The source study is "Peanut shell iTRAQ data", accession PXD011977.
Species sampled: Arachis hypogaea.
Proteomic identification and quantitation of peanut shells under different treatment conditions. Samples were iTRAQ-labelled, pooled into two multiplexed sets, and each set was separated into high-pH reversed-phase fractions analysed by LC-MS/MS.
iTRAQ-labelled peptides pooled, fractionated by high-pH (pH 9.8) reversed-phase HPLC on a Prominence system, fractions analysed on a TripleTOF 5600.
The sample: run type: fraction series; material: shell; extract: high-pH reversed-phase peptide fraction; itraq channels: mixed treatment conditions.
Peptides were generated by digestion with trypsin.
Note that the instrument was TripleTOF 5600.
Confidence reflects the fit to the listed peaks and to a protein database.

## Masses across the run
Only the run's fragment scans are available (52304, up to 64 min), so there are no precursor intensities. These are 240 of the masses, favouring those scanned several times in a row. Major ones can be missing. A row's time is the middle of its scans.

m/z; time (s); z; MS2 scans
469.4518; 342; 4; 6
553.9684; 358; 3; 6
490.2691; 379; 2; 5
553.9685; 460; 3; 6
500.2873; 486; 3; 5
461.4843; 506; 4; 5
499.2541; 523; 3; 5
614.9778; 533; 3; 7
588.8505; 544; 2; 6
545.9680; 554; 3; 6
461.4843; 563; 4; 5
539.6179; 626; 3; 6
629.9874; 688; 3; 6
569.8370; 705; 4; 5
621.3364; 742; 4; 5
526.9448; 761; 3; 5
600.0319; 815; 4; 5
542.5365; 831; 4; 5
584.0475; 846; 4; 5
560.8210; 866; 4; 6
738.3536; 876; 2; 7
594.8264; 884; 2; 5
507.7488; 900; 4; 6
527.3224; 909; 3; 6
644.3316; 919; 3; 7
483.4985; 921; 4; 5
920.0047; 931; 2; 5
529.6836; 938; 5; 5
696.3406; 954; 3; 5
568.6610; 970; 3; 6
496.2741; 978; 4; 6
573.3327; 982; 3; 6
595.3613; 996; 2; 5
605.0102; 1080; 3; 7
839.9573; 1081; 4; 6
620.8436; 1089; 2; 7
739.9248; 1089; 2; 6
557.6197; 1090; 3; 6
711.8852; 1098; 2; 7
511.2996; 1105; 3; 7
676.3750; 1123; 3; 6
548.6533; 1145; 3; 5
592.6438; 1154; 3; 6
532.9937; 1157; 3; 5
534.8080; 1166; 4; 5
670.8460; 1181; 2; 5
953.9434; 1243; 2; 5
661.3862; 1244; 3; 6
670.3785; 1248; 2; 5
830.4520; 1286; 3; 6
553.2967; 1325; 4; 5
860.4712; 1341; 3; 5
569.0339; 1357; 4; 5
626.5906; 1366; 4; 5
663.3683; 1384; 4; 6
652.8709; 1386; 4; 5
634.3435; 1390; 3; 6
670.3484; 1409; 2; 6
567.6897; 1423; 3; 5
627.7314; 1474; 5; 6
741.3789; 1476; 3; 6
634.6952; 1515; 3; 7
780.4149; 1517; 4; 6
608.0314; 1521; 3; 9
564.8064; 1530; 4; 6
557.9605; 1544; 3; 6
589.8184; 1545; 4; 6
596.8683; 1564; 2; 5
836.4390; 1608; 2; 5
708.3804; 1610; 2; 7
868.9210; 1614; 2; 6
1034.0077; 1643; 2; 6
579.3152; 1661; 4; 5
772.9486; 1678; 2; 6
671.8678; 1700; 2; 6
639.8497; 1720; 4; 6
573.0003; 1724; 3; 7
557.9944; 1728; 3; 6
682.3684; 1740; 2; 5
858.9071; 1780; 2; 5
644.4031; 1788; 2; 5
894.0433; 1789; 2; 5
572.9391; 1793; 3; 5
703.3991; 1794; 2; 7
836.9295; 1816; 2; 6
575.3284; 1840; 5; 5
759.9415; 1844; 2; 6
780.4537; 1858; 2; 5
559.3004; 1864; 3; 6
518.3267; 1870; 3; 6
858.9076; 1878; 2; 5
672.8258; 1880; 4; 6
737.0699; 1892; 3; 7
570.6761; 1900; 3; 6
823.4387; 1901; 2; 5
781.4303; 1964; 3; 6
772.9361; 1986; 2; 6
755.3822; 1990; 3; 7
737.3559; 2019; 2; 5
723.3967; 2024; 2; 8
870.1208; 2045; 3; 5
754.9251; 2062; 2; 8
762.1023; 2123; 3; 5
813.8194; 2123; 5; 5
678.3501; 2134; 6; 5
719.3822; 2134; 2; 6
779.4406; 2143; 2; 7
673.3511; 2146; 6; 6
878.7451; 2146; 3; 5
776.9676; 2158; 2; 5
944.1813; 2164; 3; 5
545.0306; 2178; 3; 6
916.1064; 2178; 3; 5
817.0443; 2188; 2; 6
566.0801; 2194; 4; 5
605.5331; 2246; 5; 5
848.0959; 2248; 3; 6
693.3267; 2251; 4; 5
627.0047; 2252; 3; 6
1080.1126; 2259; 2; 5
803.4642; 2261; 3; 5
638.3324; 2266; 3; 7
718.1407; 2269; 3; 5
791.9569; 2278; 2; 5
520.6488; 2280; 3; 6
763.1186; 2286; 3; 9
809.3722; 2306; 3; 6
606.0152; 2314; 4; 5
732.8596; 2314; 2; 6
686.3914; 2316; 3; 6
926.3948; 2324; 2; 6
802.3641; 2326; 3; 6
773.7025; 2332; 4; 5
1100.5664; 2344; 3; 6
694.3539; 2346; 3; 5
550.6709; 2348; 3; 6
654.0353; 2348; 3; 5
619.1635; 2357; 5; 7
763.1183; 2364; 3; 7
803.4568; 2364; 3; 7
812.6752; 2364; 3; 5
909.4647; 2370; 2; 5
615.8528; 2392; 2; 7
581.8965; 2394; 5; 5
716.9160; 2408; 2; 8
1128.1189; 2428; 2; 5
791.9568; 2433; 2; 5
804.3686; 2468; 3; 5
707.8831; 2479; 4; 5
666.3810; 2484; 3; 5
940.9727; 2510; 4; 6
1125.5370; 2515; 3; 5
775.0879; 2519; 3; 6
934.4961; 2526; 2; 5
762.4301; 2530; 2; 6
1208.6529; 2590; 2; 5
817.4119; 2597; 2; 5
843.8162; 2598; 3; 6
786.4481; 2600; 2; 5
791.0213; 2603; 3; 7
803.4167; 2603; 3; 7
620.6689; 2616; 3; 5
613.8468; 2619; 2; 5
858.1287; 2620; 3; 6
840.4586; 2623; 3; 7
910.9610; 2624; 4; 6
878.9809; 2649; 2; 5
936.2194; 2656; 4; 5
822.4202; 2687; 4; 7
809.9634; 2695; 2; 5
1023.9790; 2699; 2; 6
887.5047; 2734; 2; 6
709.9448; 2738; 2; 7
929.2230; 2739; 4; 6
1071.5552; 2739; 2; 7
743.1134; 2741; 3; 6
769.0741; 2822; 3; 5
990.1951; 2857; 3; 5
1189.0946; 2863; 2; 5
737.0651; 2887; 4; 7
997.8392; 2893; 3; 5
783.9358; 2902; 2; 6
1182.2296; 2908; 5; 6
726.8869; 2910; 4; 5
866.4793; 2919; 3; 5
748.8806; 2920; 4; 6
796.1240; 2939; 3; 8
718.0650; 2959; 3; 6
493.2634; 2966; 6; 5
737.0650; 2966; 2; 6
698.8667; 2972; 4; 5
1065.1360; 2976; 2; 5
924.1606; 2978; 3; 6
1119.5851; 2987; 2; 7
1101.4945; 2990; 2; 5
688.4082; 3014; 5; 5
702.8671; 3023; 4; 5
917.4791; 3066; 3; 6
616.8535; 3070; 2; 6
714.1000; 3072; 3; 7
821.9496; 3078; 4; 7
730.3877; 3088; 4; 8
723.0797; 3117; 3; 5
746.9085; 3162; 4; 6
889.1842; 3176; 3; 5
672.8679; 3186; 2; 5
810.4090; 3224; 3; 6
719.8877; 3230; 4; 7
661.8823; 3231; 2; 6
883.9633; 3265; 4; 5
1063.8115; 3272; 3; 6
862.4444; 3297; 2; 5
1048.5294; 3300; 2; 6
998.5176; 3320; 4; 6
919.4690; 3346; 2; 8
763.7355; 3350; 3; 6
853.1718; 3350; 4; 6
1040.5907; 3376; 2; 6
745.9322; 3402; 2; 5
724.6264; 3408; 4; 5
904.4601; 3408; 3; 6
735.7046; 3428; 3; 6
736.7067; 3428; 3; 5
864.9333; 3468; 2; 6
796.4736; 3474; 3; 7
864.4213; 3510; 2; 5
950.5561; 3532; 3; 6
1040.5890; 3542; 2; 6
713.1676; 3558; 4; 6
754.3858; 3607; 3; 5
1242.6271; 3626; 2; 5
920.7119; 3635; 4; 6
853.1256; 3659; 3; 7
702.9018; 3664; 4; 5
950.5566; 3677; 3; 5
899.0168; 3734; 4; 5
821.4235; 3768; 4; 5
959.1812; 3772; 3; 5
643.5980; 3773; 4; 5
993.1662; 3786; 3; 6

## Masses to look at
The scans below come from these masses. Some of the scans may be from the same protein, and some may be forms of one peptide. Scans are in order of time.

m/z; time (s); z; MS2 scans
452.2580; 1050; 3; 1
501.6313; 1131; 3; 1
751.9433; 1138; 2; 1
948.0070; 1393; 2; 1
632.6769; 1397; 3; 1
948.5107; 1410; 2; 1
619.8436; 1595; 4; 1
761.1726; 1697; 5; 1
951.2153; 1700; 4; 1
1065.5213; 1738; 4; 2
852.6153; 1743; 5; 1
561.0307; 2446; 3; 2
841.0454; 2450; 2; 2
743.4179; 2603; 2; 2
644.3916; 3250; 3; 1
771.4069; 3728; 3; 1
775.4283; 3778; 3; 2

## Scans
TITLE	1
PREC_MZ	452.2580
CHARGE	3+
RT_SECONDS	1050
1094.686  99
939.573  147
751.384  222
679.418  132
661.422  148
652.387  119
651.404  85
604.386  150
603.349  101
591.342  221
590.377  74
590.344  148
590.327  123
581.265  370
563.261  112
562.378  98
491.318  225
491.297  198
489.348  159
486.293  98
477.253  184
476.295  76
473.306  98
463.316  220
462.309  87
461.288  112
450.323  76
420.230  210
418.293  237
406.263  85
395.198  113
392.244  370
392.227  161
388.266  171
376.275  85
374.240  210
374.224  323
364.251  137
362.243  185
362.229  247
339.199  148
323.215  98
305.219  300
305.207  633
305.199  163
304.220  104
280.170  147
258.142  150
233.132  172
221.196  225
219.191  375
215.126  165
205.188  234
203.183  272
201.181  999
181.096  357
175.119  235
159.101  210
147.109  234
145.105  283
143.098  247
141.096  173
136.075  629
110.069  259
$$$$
Peak annotations:
136.08	imm(Y)
175.12	y1
364.25	a1
392.24	b1
395.20	y3
463.32	a2
473.31	b2-H2O
491.32	b2
563.26	y5-H2O
581.27	y5
604.39	b3
661.42	b4
751.38	y7
Shortlist:
1. [+304.2054]-SVLGIEGGYR 0.99

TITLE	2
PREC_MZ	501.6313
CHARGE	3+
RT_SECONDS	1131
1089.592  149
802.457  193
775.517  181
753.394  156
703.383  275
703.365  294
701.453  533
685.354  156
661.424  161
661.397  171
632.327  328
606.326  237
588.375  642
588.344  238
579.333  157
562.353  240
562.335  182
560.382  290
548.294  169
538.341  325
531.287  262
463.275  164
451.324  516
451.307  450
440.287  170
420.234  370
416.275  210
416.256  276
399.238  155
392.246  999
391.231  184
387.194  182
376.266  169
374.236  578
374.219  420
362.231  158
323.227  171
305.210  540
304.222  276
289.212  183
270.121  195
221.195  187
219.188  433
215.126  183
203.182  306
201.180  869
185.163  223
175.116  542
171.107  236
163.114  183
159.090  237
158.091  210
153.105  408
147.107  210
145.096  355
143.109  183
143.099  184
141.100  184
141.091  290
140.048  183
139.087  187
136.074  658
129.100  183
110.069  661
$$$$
Peak annotations:
158.09	y1-NH3
175.12	y1
305.21	tag ion
392.25	b1
399.24	y4-NH3
416.26	y4
531.29	y5
560.38	a3
588.38	b3
632.33	y6
685.35	y7-H2O
701.45	b4
703.37	y7
802.46	y8
Shortlist:
1. [+304.2054]-SPVLVATDVAAR 0.99

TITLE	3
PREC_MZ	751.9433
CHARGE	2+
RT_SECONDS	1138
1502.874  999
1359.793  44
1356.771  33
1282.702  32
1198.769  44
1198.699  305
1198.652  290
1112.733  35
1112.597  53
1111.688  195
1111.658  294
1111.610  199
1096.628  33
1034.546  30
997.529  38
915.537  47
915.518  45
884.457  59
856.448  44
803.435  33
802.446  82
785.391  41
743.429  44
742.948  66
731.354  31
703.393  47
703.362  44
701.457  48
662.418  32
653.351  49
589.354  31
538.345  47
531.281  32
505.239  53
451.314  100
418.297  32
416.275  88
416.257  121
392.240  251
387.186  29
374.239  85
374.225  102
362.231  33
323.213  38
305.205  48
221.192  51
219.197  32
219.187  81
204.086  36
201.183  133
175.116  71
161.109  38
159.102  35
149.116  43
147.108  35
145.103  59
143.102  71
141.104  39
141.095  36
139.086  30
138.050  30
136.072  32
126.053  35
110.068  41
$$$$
The same neutral mass as scan 2, at another charge and at about the same time. Recurring here: scan 2's b1, b4, y1, y4, y5, y7 and y8.
Peak annotations:
175.12	y1
387.19	int VATD
392.24	b1
416.26	y4
531.28	y5
701.46	b4
703.36	y7
742.95	precursor-H2O++
743.43	precursor-NH3++
802.45	y8
915.52	y9
1111.66	y11
1502.87	precursor
Shortlist:
1. [+304.2054]-SPVLVATDVAAR 0.99

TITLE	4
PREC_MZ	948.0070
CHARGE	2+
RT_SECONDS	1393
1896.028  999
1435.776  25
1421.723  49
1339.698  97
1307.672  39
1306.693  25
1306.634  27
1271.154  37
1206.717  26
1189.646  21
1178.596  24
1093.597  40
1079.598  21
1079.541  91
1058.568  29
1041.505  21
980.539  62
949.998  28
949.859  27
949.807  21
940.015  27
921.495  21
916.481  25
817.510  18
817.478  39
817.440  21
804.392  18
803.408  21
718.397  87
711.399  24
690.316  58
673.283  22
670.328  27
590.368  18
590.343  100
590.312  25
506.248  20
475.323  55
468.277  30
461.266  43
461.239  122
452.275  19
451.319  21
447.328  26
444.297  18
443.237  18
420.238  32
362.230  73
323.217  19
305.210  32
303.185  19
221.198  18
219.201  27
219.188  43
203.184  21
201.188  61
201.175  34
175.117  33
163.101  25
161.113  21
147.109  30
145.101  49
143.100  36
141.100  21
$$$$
Peak annotations:
175.12	y1
305.21	tag ion
362.23	b1
443.24	y4-H2O
447.33	a2
461.24	y4
475.32	b2
673.28	y7-NH3
690.32	y7
803.41	y8
916.48	y9
1079.54	y10
1178.60	y11
1306.69	y12
Shortlist:
1. [+304.2054]-GINQVYIIGGDGTQR 0.90

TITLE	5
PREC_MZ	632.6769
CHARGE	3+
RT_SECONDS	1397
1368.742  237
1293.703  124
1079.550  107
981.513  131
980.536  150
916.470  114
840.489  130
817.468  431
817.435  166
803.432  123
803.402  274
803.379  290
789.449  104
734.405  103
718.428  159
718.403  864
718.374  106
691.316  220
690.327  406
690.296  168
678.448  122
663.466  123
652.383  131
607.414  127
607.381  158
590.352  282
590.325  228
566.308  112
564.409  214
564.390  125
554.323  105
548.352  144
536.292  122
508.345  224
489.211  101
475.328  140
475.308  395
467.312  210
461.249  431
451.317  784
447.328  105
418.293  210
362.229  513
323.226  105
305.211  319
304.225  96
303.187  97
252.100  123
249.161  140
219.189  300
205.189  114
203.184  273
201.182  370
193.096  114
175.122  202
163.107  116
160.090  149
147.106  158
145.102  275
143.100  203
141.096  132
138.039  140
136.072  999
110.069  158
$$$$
Against scan 4, the neutral mass is about 1.01 Da heavier. The peaks in common include scan 4's b1, y1, y4, y7, y8, y9 and y10.
Peak annotations:
175.12	y1
305.21	tag ion
362.23	b1
447.33	a2
461.25	y4
590.35	b3
690.33	y7
718.40	b4
803.40	y8
817.47	b5
916.47	y9
980.54	b6
1079.55	y10
Shortlist:
1. [+304.2054]-GIN[+0.9840]QVYIIGGDGTQR 0.95

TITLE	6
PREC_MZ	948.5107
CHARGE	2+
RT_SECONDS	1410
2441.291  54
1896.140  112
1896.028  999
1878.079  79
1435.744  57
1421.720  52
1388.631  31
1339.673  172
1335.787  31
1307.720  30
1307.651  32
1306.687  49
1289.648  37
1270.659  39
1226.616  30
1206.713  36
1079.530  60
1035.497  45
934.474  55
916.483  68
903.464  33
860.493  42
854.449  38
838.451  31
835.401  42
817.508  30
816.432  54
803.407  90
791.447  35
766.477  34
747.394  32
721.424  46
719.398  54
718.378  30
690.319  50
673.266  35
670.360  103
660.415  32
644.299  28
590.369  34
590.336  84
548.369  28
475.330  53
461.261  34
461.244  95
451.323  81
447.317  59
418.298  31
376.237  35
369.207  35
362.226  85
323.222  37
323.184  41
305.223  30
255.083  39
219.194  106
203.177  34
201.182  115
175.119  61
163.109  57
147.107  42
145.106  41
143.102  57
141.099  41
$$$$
Same neutral mass as scan 5, in a different charge state and at about the same time. The peaks in common include that scan's y1, y4, y7, y8, y9 and y10.
Peak annotations:
175.12	y1
447.32	a2
461.24	y4
590.34	b3
690.32	y7
803.41	y8
916.48	y9
1079.53	y10
1206.71	b8
1289.65	y12-NH3
1306.69	y12
1421.72	y13
Shortlist:
1. [+304.2054]-GIN[+0.9840]QVYIIGGDGTQR 0.98

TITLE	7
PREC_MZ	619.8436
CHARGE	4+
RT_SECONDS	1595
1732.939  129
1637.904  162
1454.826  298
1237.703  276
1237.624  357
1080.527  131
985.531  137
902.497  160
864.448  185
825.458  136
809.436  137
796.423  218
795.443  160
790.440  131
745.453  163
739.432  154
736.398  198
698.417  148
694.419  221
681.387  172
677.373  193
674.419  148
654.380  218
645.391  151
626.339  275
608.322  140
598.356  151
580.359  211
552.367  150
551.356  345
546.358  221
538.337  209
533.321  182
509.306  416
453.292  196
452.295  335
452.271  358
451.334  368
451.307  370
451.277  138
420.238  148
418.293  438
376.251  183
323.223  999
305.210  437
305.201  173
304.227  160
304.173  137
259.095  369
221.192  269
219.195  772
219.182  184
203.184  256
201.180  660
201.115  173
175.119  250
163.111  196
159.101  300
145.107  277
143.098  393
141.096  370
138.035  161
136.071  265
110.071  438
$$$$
Peak annotations: none
Shortlist: no confident match

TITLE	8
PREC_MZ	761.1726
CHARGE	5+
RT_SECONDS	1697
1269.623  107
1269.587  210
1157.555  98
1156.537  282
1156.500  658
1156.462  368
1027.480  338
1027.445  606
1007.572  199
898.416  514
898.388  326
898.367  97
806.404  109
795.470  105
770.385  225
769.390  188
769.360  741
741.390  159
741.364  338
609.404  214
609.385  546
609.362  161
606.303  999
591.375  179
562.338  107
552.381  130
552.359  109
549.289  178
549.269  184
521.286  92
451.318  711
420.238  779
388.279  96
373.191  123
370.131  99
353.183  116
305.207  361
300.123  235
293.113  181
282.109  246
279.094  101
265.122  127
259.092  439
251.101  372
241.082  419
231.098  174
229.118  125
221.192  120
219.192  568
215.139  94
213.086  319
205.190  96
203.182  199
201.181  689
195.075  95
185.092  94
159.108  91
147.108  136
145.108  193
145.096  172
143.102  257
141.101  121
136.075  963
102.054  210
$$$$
Peak annotations:
102.05	imm(E)
136.08	imm(Y)
185.09	int PD-CO
213.09	int PD
229.12	int LD
231.10	int EE-CO
241.08	int EE-H2O
259.09	int EE
293.11	int YE
420.24	b1
451.32	y1
521.29	a2
549.29	b2
552.36	y2
591.38	y3-H2O
606.30	b3
609.39	y3
769.36	b4
898.42	b5
1007.57	y7
1027.45	b6
1156.50	b7
1269.59	b8
Shortlist:
1. [+304.2054]-DEGYEEELLDYEEEDEK[+304.2054]APDSVGTK[+304.2054] 0.99

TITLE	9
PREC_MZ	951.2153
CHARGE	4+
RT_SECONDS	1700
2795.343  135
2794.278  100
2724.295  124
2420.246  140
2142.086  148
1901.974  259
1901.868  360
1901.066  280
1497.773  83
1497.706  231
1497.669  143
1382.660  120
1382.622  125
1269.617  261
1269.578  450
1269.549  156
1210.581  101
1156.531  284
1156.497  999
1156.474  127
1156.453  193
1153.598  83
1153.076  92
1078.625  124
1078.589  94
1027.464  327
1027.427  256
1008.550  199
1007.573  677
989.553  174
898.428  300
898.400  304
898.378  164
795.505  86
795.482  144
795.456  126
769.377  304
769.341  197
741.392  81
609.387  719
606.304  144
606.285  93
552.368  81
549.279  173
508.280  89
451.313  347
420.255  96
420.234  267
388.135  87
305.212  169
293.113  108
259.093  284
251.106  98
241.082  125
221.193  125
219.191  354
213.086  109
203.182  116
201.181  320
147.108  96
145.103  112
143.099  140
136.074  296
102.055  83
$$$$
The same neutral mass as scan 8, in a different charge state and at about the same time. Shared peaks include that scan's b5, b6, b7, b8, y1, y2, y3 and y7.
Peak annotations:
102.06	imm(E)
136.07	imm(Y)
213.09	int PD
241.08	int EE-H2O
259.09	int EE
293.11	int YE
305.21	tag ion
388.14	int EEE
420.23	b1
451.31	y1
549.28	b2
552.37	y2
606.30	b3
609.39	y3
769.38	b4
795.48	y5
898.40	b5
989.55	y7-H2O
1007.57	y7
1027.46	b6
1078.59	y8
1153.08	y15++
1156.50	b7
1210.58	y16++
1269.58	b8
1382.66	b9
1497.71	b10
2142.09	y14
2724.30	b17
2795.34	b18
Shortlist:
1. [+304.2054]-DEGYEEELLDYEEEDEK[+304.2054]APDSVGTK[+304.2054] 0.99

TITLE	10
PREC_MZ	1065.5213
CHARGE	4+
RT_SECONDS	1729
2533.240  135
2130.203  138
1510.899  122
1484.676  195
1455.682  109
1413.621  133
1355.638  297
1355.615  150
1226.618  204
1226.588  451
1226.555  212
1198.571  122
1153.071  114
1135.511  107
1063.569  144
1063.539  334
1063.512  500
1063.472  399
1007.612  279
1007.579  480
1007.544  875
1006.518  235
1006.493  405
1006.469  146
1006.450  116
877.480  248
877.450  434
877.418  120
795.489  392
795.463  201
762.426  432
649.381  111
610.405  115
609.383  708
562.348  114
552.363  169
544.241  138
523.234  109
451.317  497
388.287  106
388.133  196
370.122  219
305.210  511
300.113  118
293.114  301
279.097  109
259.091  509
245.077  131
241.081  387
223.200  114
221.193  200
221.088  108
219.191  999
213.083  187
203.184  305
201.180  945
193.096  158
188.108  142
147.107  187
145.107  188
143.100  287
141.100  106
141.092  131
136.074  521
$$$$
Relative to scan 9, this peptide measures about 457.22 Da heavier. Recurring here: scan 9's y1, y2, y3, y5, y7 and y15++. Moved by the same mass: scan 9's b1 to 877.45 (b5 here), b2 to 1006.49 (b6 here), b3 to 1063.51 (b7 here), b4 to 1226.59 (b8 here), b5 to 1355.64 (b9 here).
Peak annotations:
136.07	imm(Y)
305.21	tag ion
370.12	int EEE-H2O
388.13	int EEE
451.32	y1
552.36	y2
609.38	y3
649.38	int TK[+304.2054]D
762.43	b4
795.49	y5
877.45	b5
1006.49	b6
1007.58	y7
1063.51	b7
1153.07	y15++
1226.59	b8
1355.64	b9
1484.68	b10
1510.90	y9
2533.24	y17
Shortlist:
1. [+42.0106]-GETK[+304.2054]DEGYEEELLDYEEEDEK[+304.2054]APDSVGTK[+304.2054] 0.99

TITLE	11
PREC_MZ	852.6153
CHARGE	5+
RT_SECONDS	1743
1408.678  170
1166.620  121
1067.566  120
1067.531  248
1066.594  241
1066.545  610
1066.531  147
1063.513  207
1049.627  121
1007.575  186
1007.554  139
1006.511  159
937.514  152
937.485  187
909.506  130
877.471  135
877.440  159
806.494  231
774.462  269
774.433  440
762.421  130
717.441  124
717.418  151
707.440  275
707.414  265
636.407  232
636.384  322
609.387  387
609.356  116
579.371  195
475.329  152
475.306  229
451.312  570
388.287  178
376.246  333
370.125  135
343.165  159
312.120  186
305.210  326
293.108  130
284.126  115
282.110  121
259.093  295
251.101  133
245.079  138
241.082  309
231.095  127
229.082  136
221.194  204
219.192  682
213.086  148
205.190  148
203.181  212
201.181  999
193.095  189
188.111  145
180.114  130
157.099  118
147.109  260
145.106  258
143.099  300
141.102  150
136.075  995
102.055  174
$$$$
The same neutral mass as scan 10, at another charge and at about the same time. The peaks in common include that scan's b4, b5, b6, b7, y1, y3 and y7.
Peak annotations:
102.06	imm(E)
136.08	imm(Y)
229.08	b2
284.13	int APD
305.21	tag ion
312.12	b3-H2O
451.31	y1
609.39	y3
762.42	b4
877.47	b5
1006.51	b6
1007.58	y7
1063.51	b7
Shortlist:
1. [+42.0106]-GETK[+304.2054]DEGYEEELLDYEEEDEK[+304.2054]APDSVGTK[+304.2054] 0.90
Another precursor seems to contribute: [+304.2054]-AVGNAGYEVGADVSGVVAGGAK[+304.2054]/3 at m/z 852.80, with y5 707.44, b5 717.42, y9 1049.63, b8 1066.55

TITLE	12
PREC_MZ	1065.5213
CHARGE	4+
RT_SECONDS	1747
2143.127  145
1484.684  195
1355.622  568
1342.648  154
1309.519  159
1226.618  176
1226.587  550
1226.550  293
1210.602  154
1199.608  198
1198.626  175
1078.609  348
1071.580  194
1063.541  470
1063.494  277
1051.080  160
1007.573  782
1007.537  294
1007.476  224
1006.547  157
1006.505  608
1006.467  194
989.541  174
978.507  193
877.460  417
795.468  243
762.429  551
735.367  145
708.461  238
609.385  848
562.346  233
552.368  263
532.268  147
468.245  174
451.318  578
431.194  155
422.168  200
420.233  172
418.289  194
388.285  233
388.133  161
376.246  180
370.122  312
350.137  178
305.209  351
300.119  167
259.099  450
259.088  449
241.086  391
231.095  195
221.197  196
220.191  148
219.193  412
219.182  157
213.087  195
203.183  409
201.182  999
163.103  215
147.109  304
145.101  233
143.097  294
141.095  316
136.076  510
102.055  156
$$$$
The same precursor as scan 10 and at about the same time. The peaks in common include that scan's b6, b8, b9, b10, y1, y2, y3 and y7.
Peak annotations:
102.06	imm(E)
136.08	imm(Y)
300.12	int PDS
350.14	int EGY
388.13	int EEE
451.32	y1
532.27	b7++
552.37	y2
609.39	y3
708.46	y4
762.43	b4
877.46	b5
978.51	a6
1006.51	b6
1007.57	y7
1063.54	b7
1078.61	y8
1210.60	y16++
1226.59	b8
1355.62	b9
1484.68	b10
Shortlist:
1. [+42.0106]-GETK[+304.2054]DEGYEEELLDYEEEDEK[+304.2054]APDSVGTK[+304.2054] 0.99

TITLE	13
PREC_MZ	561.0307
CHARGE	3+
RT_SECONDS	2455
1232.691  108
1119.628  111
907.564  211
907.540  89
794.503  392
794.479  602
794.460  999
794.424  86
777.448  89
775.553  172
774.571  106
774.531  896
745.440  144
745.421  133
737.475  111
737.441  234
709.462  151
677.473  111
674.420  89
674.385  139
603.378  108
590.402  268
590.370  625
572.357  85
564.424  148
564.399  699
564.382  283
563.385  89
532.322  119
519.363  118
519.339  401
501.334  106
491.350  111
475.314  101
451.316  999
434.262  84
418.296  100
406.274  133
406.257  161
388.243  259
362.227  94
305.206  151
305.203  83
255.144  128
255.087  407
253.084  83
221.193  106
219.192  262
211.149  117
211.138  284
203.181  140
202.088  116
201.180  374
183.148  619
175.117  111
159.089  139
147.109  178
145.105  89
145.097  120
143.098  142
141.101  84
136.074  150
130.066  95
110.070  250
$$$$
Peak annotations:
406.26	b1
451.32	y1
491.35	a2
501.33	b2-H2O
519.34	b2
564.40	y2
572.36	b3-H2O
590.37	b3
677.47	y3
737.44	b4
774.53	y4
794.48	b5
907.56	b6
Shortlist:
1. [+304.2054]-TLAFGIPIIK[+304.2054] 0.99

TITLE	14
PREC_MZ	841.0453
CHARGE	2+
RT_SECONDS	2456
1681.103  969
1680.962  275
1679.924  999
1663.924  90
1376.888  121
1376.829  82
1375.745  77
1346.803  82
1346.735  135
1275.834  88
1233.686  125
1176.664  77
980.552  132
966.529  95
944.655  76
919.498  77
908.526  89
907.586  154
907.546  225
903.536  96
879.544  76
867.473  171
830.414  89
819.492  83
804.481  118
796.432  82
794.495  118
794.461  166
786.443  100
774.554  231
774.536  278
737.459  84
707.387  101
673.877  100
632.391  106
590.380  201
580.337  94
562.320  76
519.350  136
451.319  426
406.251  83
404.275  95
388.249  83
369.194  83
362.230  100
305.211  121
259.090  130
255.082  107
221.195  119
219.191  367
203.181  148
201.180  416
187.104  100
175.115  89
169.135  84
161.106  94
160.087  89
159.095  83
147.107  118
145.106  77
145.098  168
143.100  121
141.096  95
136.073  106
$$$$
The same neutral mass as scan 13, in a different charge state and at about the same time. The peaks in common include scan 13's b2, b3, b5, b6, y1 and y4.
Peak annotations:
305.21	tag ion
451.32	y1
519.35	b2
590.38	b3
737.46	b4
774.54	y4
794.46	b5
907.55	b6
944.66	y6
1275.83	y9
Shortlist:
1. [+304.2054]-TLAFGIPIIK[+304.2054] 0.99
Another precursor seems to contribute: [+304.2054]-VLDATVSENLPVLATDEK[+304.2054]/3 at m/z 841.48, with b3 632.39, y4 796.43, b5 804.48, y5 867.47, y6 980.55

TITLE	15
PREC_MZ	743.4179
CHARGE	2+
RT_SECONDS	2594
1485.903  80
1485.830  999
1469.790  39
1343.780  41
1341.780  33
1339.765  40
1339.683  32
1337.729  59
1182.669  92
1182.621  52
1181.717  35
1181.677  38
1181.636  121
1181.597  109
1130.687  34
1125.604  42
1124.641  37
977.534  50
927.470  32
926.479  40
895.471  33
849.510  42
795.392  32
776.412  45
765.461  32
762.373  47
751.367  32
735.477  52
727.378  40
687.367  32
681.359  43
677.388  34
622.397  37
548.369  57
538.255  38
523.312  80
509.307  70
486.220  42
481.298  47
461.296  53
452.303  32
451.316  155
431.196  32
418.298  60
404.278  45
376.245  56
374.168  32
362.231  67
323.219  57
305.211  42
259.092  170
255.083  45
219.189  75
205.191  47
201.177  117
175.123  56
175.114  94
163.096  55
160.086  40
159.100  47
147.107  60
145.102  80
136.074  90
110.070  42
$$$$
Peak annotations:
175.11	y1
305.21	tag ion
362.23	b1
374.17	y3-NH3
481.30	a2
509.31	b2
538.26	y4
735.48	b4
751.37	y6
849.51	b5
977.53	y8
1182.67	b8
1485.83	precursor
Shortlist:
1. [+304.2054]-GFLINVFSER 0.90

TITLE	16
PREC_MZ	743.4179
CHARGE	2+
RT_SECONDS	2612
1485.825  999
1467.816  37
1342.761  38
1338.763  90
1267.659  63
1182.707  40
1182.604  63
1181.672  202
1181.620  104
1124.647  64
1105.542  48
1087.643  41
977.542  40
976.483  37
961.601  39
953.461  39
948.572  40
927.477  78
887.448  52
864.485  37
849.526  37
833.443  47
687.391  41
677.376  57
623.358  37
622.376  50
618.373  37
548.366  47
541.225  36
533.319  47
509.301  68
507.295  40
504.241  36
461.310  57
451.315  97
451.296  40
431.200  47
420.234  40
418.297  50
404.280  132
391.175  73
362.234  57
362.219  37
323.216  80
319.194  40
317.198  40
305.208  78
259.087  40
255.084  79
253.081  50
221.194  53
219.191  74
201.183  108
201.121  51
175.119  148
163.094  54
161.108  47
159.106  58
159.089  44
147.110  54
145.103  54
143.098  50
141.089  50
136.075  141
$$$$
The same precursor as scan 15 and at about the same time. Recurring here: that scan's b1, b2, y1 and y8.
Peak annotations:
175.12	y1
362.23	b1
509.30	b2
948.57	b6
977.54	y8
1485.83	precursor
Shortlist:
1. [+304.2054]-GFLINVFSER 0.90

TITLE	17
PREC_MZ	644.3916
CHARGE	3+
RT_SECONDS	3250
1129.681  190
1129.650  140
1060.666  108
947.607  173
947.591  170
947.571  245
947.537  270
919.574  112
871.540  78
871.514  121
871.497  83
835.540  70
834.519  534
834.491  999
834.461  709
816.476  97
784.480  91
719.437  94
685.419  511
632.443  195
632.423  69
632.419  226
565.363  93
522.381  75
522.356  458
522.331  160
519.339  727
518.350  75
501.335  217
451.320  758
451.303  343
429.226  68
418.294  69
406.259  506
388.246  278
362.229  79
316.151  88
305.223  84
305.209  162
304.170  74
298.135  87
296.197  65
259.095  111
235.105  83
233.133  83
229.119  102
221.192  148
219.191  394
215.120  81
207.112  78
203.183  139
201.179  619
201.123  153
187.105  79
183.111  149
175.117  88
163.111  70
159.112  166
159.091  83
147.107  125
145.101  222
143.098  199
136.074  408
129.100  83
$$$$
Peak annotations:
136.07	imm(Y)
183.11	int LS-H2O
201.12	int LS
229.12	int DL
316.15	int LSD
406.26	b1
451.32	y1
501.34	b2-H2O
519.34	b2
522.36	y2
632.42	b3
685.42	y3
784.48	y4
816.48	b5-H2O
834.49	b5
871.51	y5
919.57	a6
947.57	b6
1060.67	b7
1129.68	b8-H2O
Shortlist:
1. [+304.2054]-TILSDLISVYAK[+304.2054] 0.99

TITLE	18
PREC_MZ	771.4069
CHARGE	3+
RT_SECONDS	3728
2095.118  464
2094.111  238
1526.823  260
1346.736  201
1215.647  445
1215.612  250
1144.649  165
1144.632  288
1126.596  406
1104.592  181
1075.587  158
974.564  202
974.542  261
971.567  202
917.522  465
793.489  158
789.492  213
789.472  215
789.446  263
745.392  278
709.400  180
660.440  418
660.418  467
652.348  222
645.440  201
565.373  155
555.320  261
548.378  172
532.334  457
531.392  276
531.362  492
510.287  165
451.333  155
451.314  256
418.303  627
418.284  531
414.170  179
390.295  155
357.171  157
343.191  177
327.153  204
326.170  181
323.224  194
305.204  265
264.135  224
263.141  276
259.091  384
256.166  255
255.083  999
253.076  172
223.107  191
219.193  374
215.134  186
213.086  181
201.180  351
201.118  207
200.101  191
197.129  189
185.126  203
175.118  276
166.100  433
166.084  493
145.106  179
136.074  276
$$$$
Peak annotations:
166.08	y1
223.11	y2
256.17	int ALA
390.30	a1
418.30	b1
660.42	b3
789.47	b4
917.52	b5
974.54	b6
1075.59	b7
1144.63	b8-H2O
1215.65	b9-H2O
1346.74	b10
Shortlist:
1. [+304.2054]-LIEEQGTSALAAALAQMSGF 0.90

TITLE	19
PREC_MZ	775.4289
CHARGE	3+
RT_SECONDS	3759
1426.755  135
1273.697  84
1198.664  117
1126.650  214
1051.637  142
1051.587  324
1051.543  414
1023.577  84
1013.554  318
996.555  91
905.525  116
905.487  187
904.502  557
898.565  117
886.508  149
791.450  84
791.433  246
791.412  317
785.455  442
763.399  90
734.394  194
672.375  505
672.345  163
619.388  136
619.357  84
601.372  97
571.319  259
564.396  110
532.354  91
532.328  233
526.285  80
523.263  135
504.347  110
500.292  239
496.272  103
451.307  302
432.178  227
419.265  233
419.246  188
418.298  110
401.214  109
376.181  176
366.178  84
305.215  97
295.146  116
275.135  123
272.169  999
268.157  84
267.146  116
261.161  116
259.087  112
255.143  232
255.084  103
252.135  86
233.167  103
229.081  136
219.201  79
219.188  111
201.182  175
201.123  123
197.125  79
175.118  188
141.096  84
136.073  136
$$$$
Peak annotations:
175.12	y1
201.12	int LS
233.17	int IF-CO
255.14	y2-NH3
261.16	int IF
272.17	y2
295.15	int FF
305.22	tag ion
401.21	y3
500.29	y4
504.35	a2
571.32	y5
601.37	b3-H2O
672.38	y6
734.39	b4
785.46	y7
791.41	b5
886.51	b6-H2O
904.50	b6
996.56	y9-NH3
1013.55	y9
1023.58	a7
1051.59	b7
1126.65	y10
1198.66	b8
1273.70	y11
1426.76	b10
Shortlist:
1. [+304.2054]-NLSN[+0.9840]GIFFLDLLTAVEPR 0.95
2. [+304.2054]-N[+0.9840]LSNGIFFLDLLTAVEPR 0.05
Localization is not certain.

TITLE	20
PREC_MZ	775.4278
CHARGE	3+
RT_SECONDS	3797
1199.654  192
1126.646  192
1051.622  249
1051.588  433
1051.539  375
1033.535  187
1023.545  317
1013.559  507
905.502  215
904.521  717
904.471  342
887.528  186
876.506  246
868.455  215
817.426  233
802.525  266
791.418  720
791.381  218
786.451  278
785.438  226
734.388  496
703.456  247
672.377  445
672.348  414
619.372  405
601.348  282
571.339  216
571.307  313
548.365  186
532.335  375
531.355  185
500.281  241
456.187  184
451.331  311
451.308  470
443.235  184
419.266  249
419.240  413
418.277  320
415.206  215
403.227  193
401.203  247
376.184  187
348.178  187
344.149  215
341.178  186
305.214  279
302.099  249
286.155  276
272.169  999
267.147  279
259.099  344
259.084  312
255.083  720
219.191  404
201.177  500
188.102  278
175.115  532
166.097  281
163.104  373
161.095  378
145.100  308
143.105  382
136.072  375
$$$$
Same precursor as scan 19. Shared peaks include scan 19's b6, b7, y2, y4, y6, y7, y9 and y10.
Peak annotations:
272.17	y2
305.21	tag ion
376.18	int FLD
401.20	int TAVE
500.28	y4
532.34	b2
619.37	b3
672.38	y6
734.39	b4
785.44	y7
791.42	b5
876.51	a6
904.52	b6
1013.56	y9
1051.59	b7
1126.65	y10
Shortlist:
1. [+304.2054]-NLSN[+0.9840]GIFFLDLLTAVEPR 0.99

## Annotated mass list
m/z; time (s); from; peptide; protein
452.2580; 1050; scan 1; [+304.2054]-SVLGIEGGYR; PFK
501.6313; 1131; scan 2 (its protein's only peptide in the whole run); [+304.2054]-SPVLVATDVAAR; RNA helicase (A0A445EKL2) (rests on one peptide)
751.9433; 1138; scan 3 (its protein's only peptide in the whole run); [+304.2054]-SPVLVATDVAAR; RNA helicase (A0A445EKL2) (rests on one peptide)
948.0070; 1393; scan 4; [+304.2054]-GINQVYIIGGDGTQR; PFK
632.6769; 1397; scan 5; [+304.2054]-GIN[+0.9840]QVYIIGGDGTQR; PFK
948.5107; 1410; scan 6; [+304.2054]-GIN[+0.9840]QVYIIGGDGTQR; PFK
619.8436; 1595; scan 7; not assigned; -
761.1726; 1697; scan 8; [+304.2054]-DEGYEEELLDYEEEDEK[+304.2054]APDSVGTK[+304.2054]; Helicase ATP-binding domain-containing protein (A0A444YUY3)
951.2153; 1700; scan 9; [+304.2054]-DEGYEEELLDYEEEDEK[+304.2054]APDSVGTK[+304.2054]; Helicase ATP-binding domain-containing protein (A0A444YUY3)
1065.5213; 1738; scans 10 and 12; [+42.0106]-GETK[+304.2054]DEGYEEELLDYEEEDEK[+304.2054]APDSVGTK[+304.2054]; Helicase ATP-binding domain-containing protein (A0A444YUY3)
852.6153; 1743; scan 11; [+42.0106]-GETK[+304.2054]DEGYEEELLDYEEEDEK[+304.2054]APDSVGTK[+304.2054]; Helicase ATP-binding domain-containing protein (A0A444YUY3)
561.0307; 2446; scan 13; [+304.2054]-TLAFGIPIIK[+304.2054]; RNA helicase (A0A445CN09)
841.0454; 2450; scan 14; [+304.2054]-TLAFGIPIIK[+304.2054]; RNA helicase (A0A445CN09)
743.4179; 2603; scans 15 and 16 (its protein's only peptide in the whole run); [+304.2054]-GFLINVFSER; Plant bHLH transcription factor ACT-like domain-containing protein (A0A445EA26) (rests on one peptide)
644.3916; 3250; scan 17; [+304.2054]-TILSDLISVYAK[+304.2054]; RNA helicase (A0A445CN09)
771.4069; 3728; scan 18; [+304.2054]-LIEEQGTSALAAALAQMSGF; RNA helicase (A0A445CN09)
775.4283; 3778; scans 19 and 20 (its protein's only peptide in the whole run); [+304.2054]-NLSN[+0.9840]GIFFLDLLTAVEPR; Uncharacterized protein (A0A444YFW6) (rests on one peptide)

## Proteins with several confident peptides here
- Scans 1, 4, 5 and 6: 2 peptides of ATP-dependent 6-phosphofructokinase (PFK, A0A445D399). These scans cover residues 176-185 and 231-245 of its 542 residues.
- Scans 8, 9, 10, 11 and 12: 2 peptides of Helicase ATP-binding domain-containing protein (Ahy_B06g085559, A0A444YUY3). These scans cover residues 2-30 of its 345 residues.
- Scans 13, 14, 17 and 18: 3 peptides of RNA helicase (Ahy_A06g027246, A0A445CN09). These scans cover residues 173-182, 358-369 and 533-552 of its 773 residues.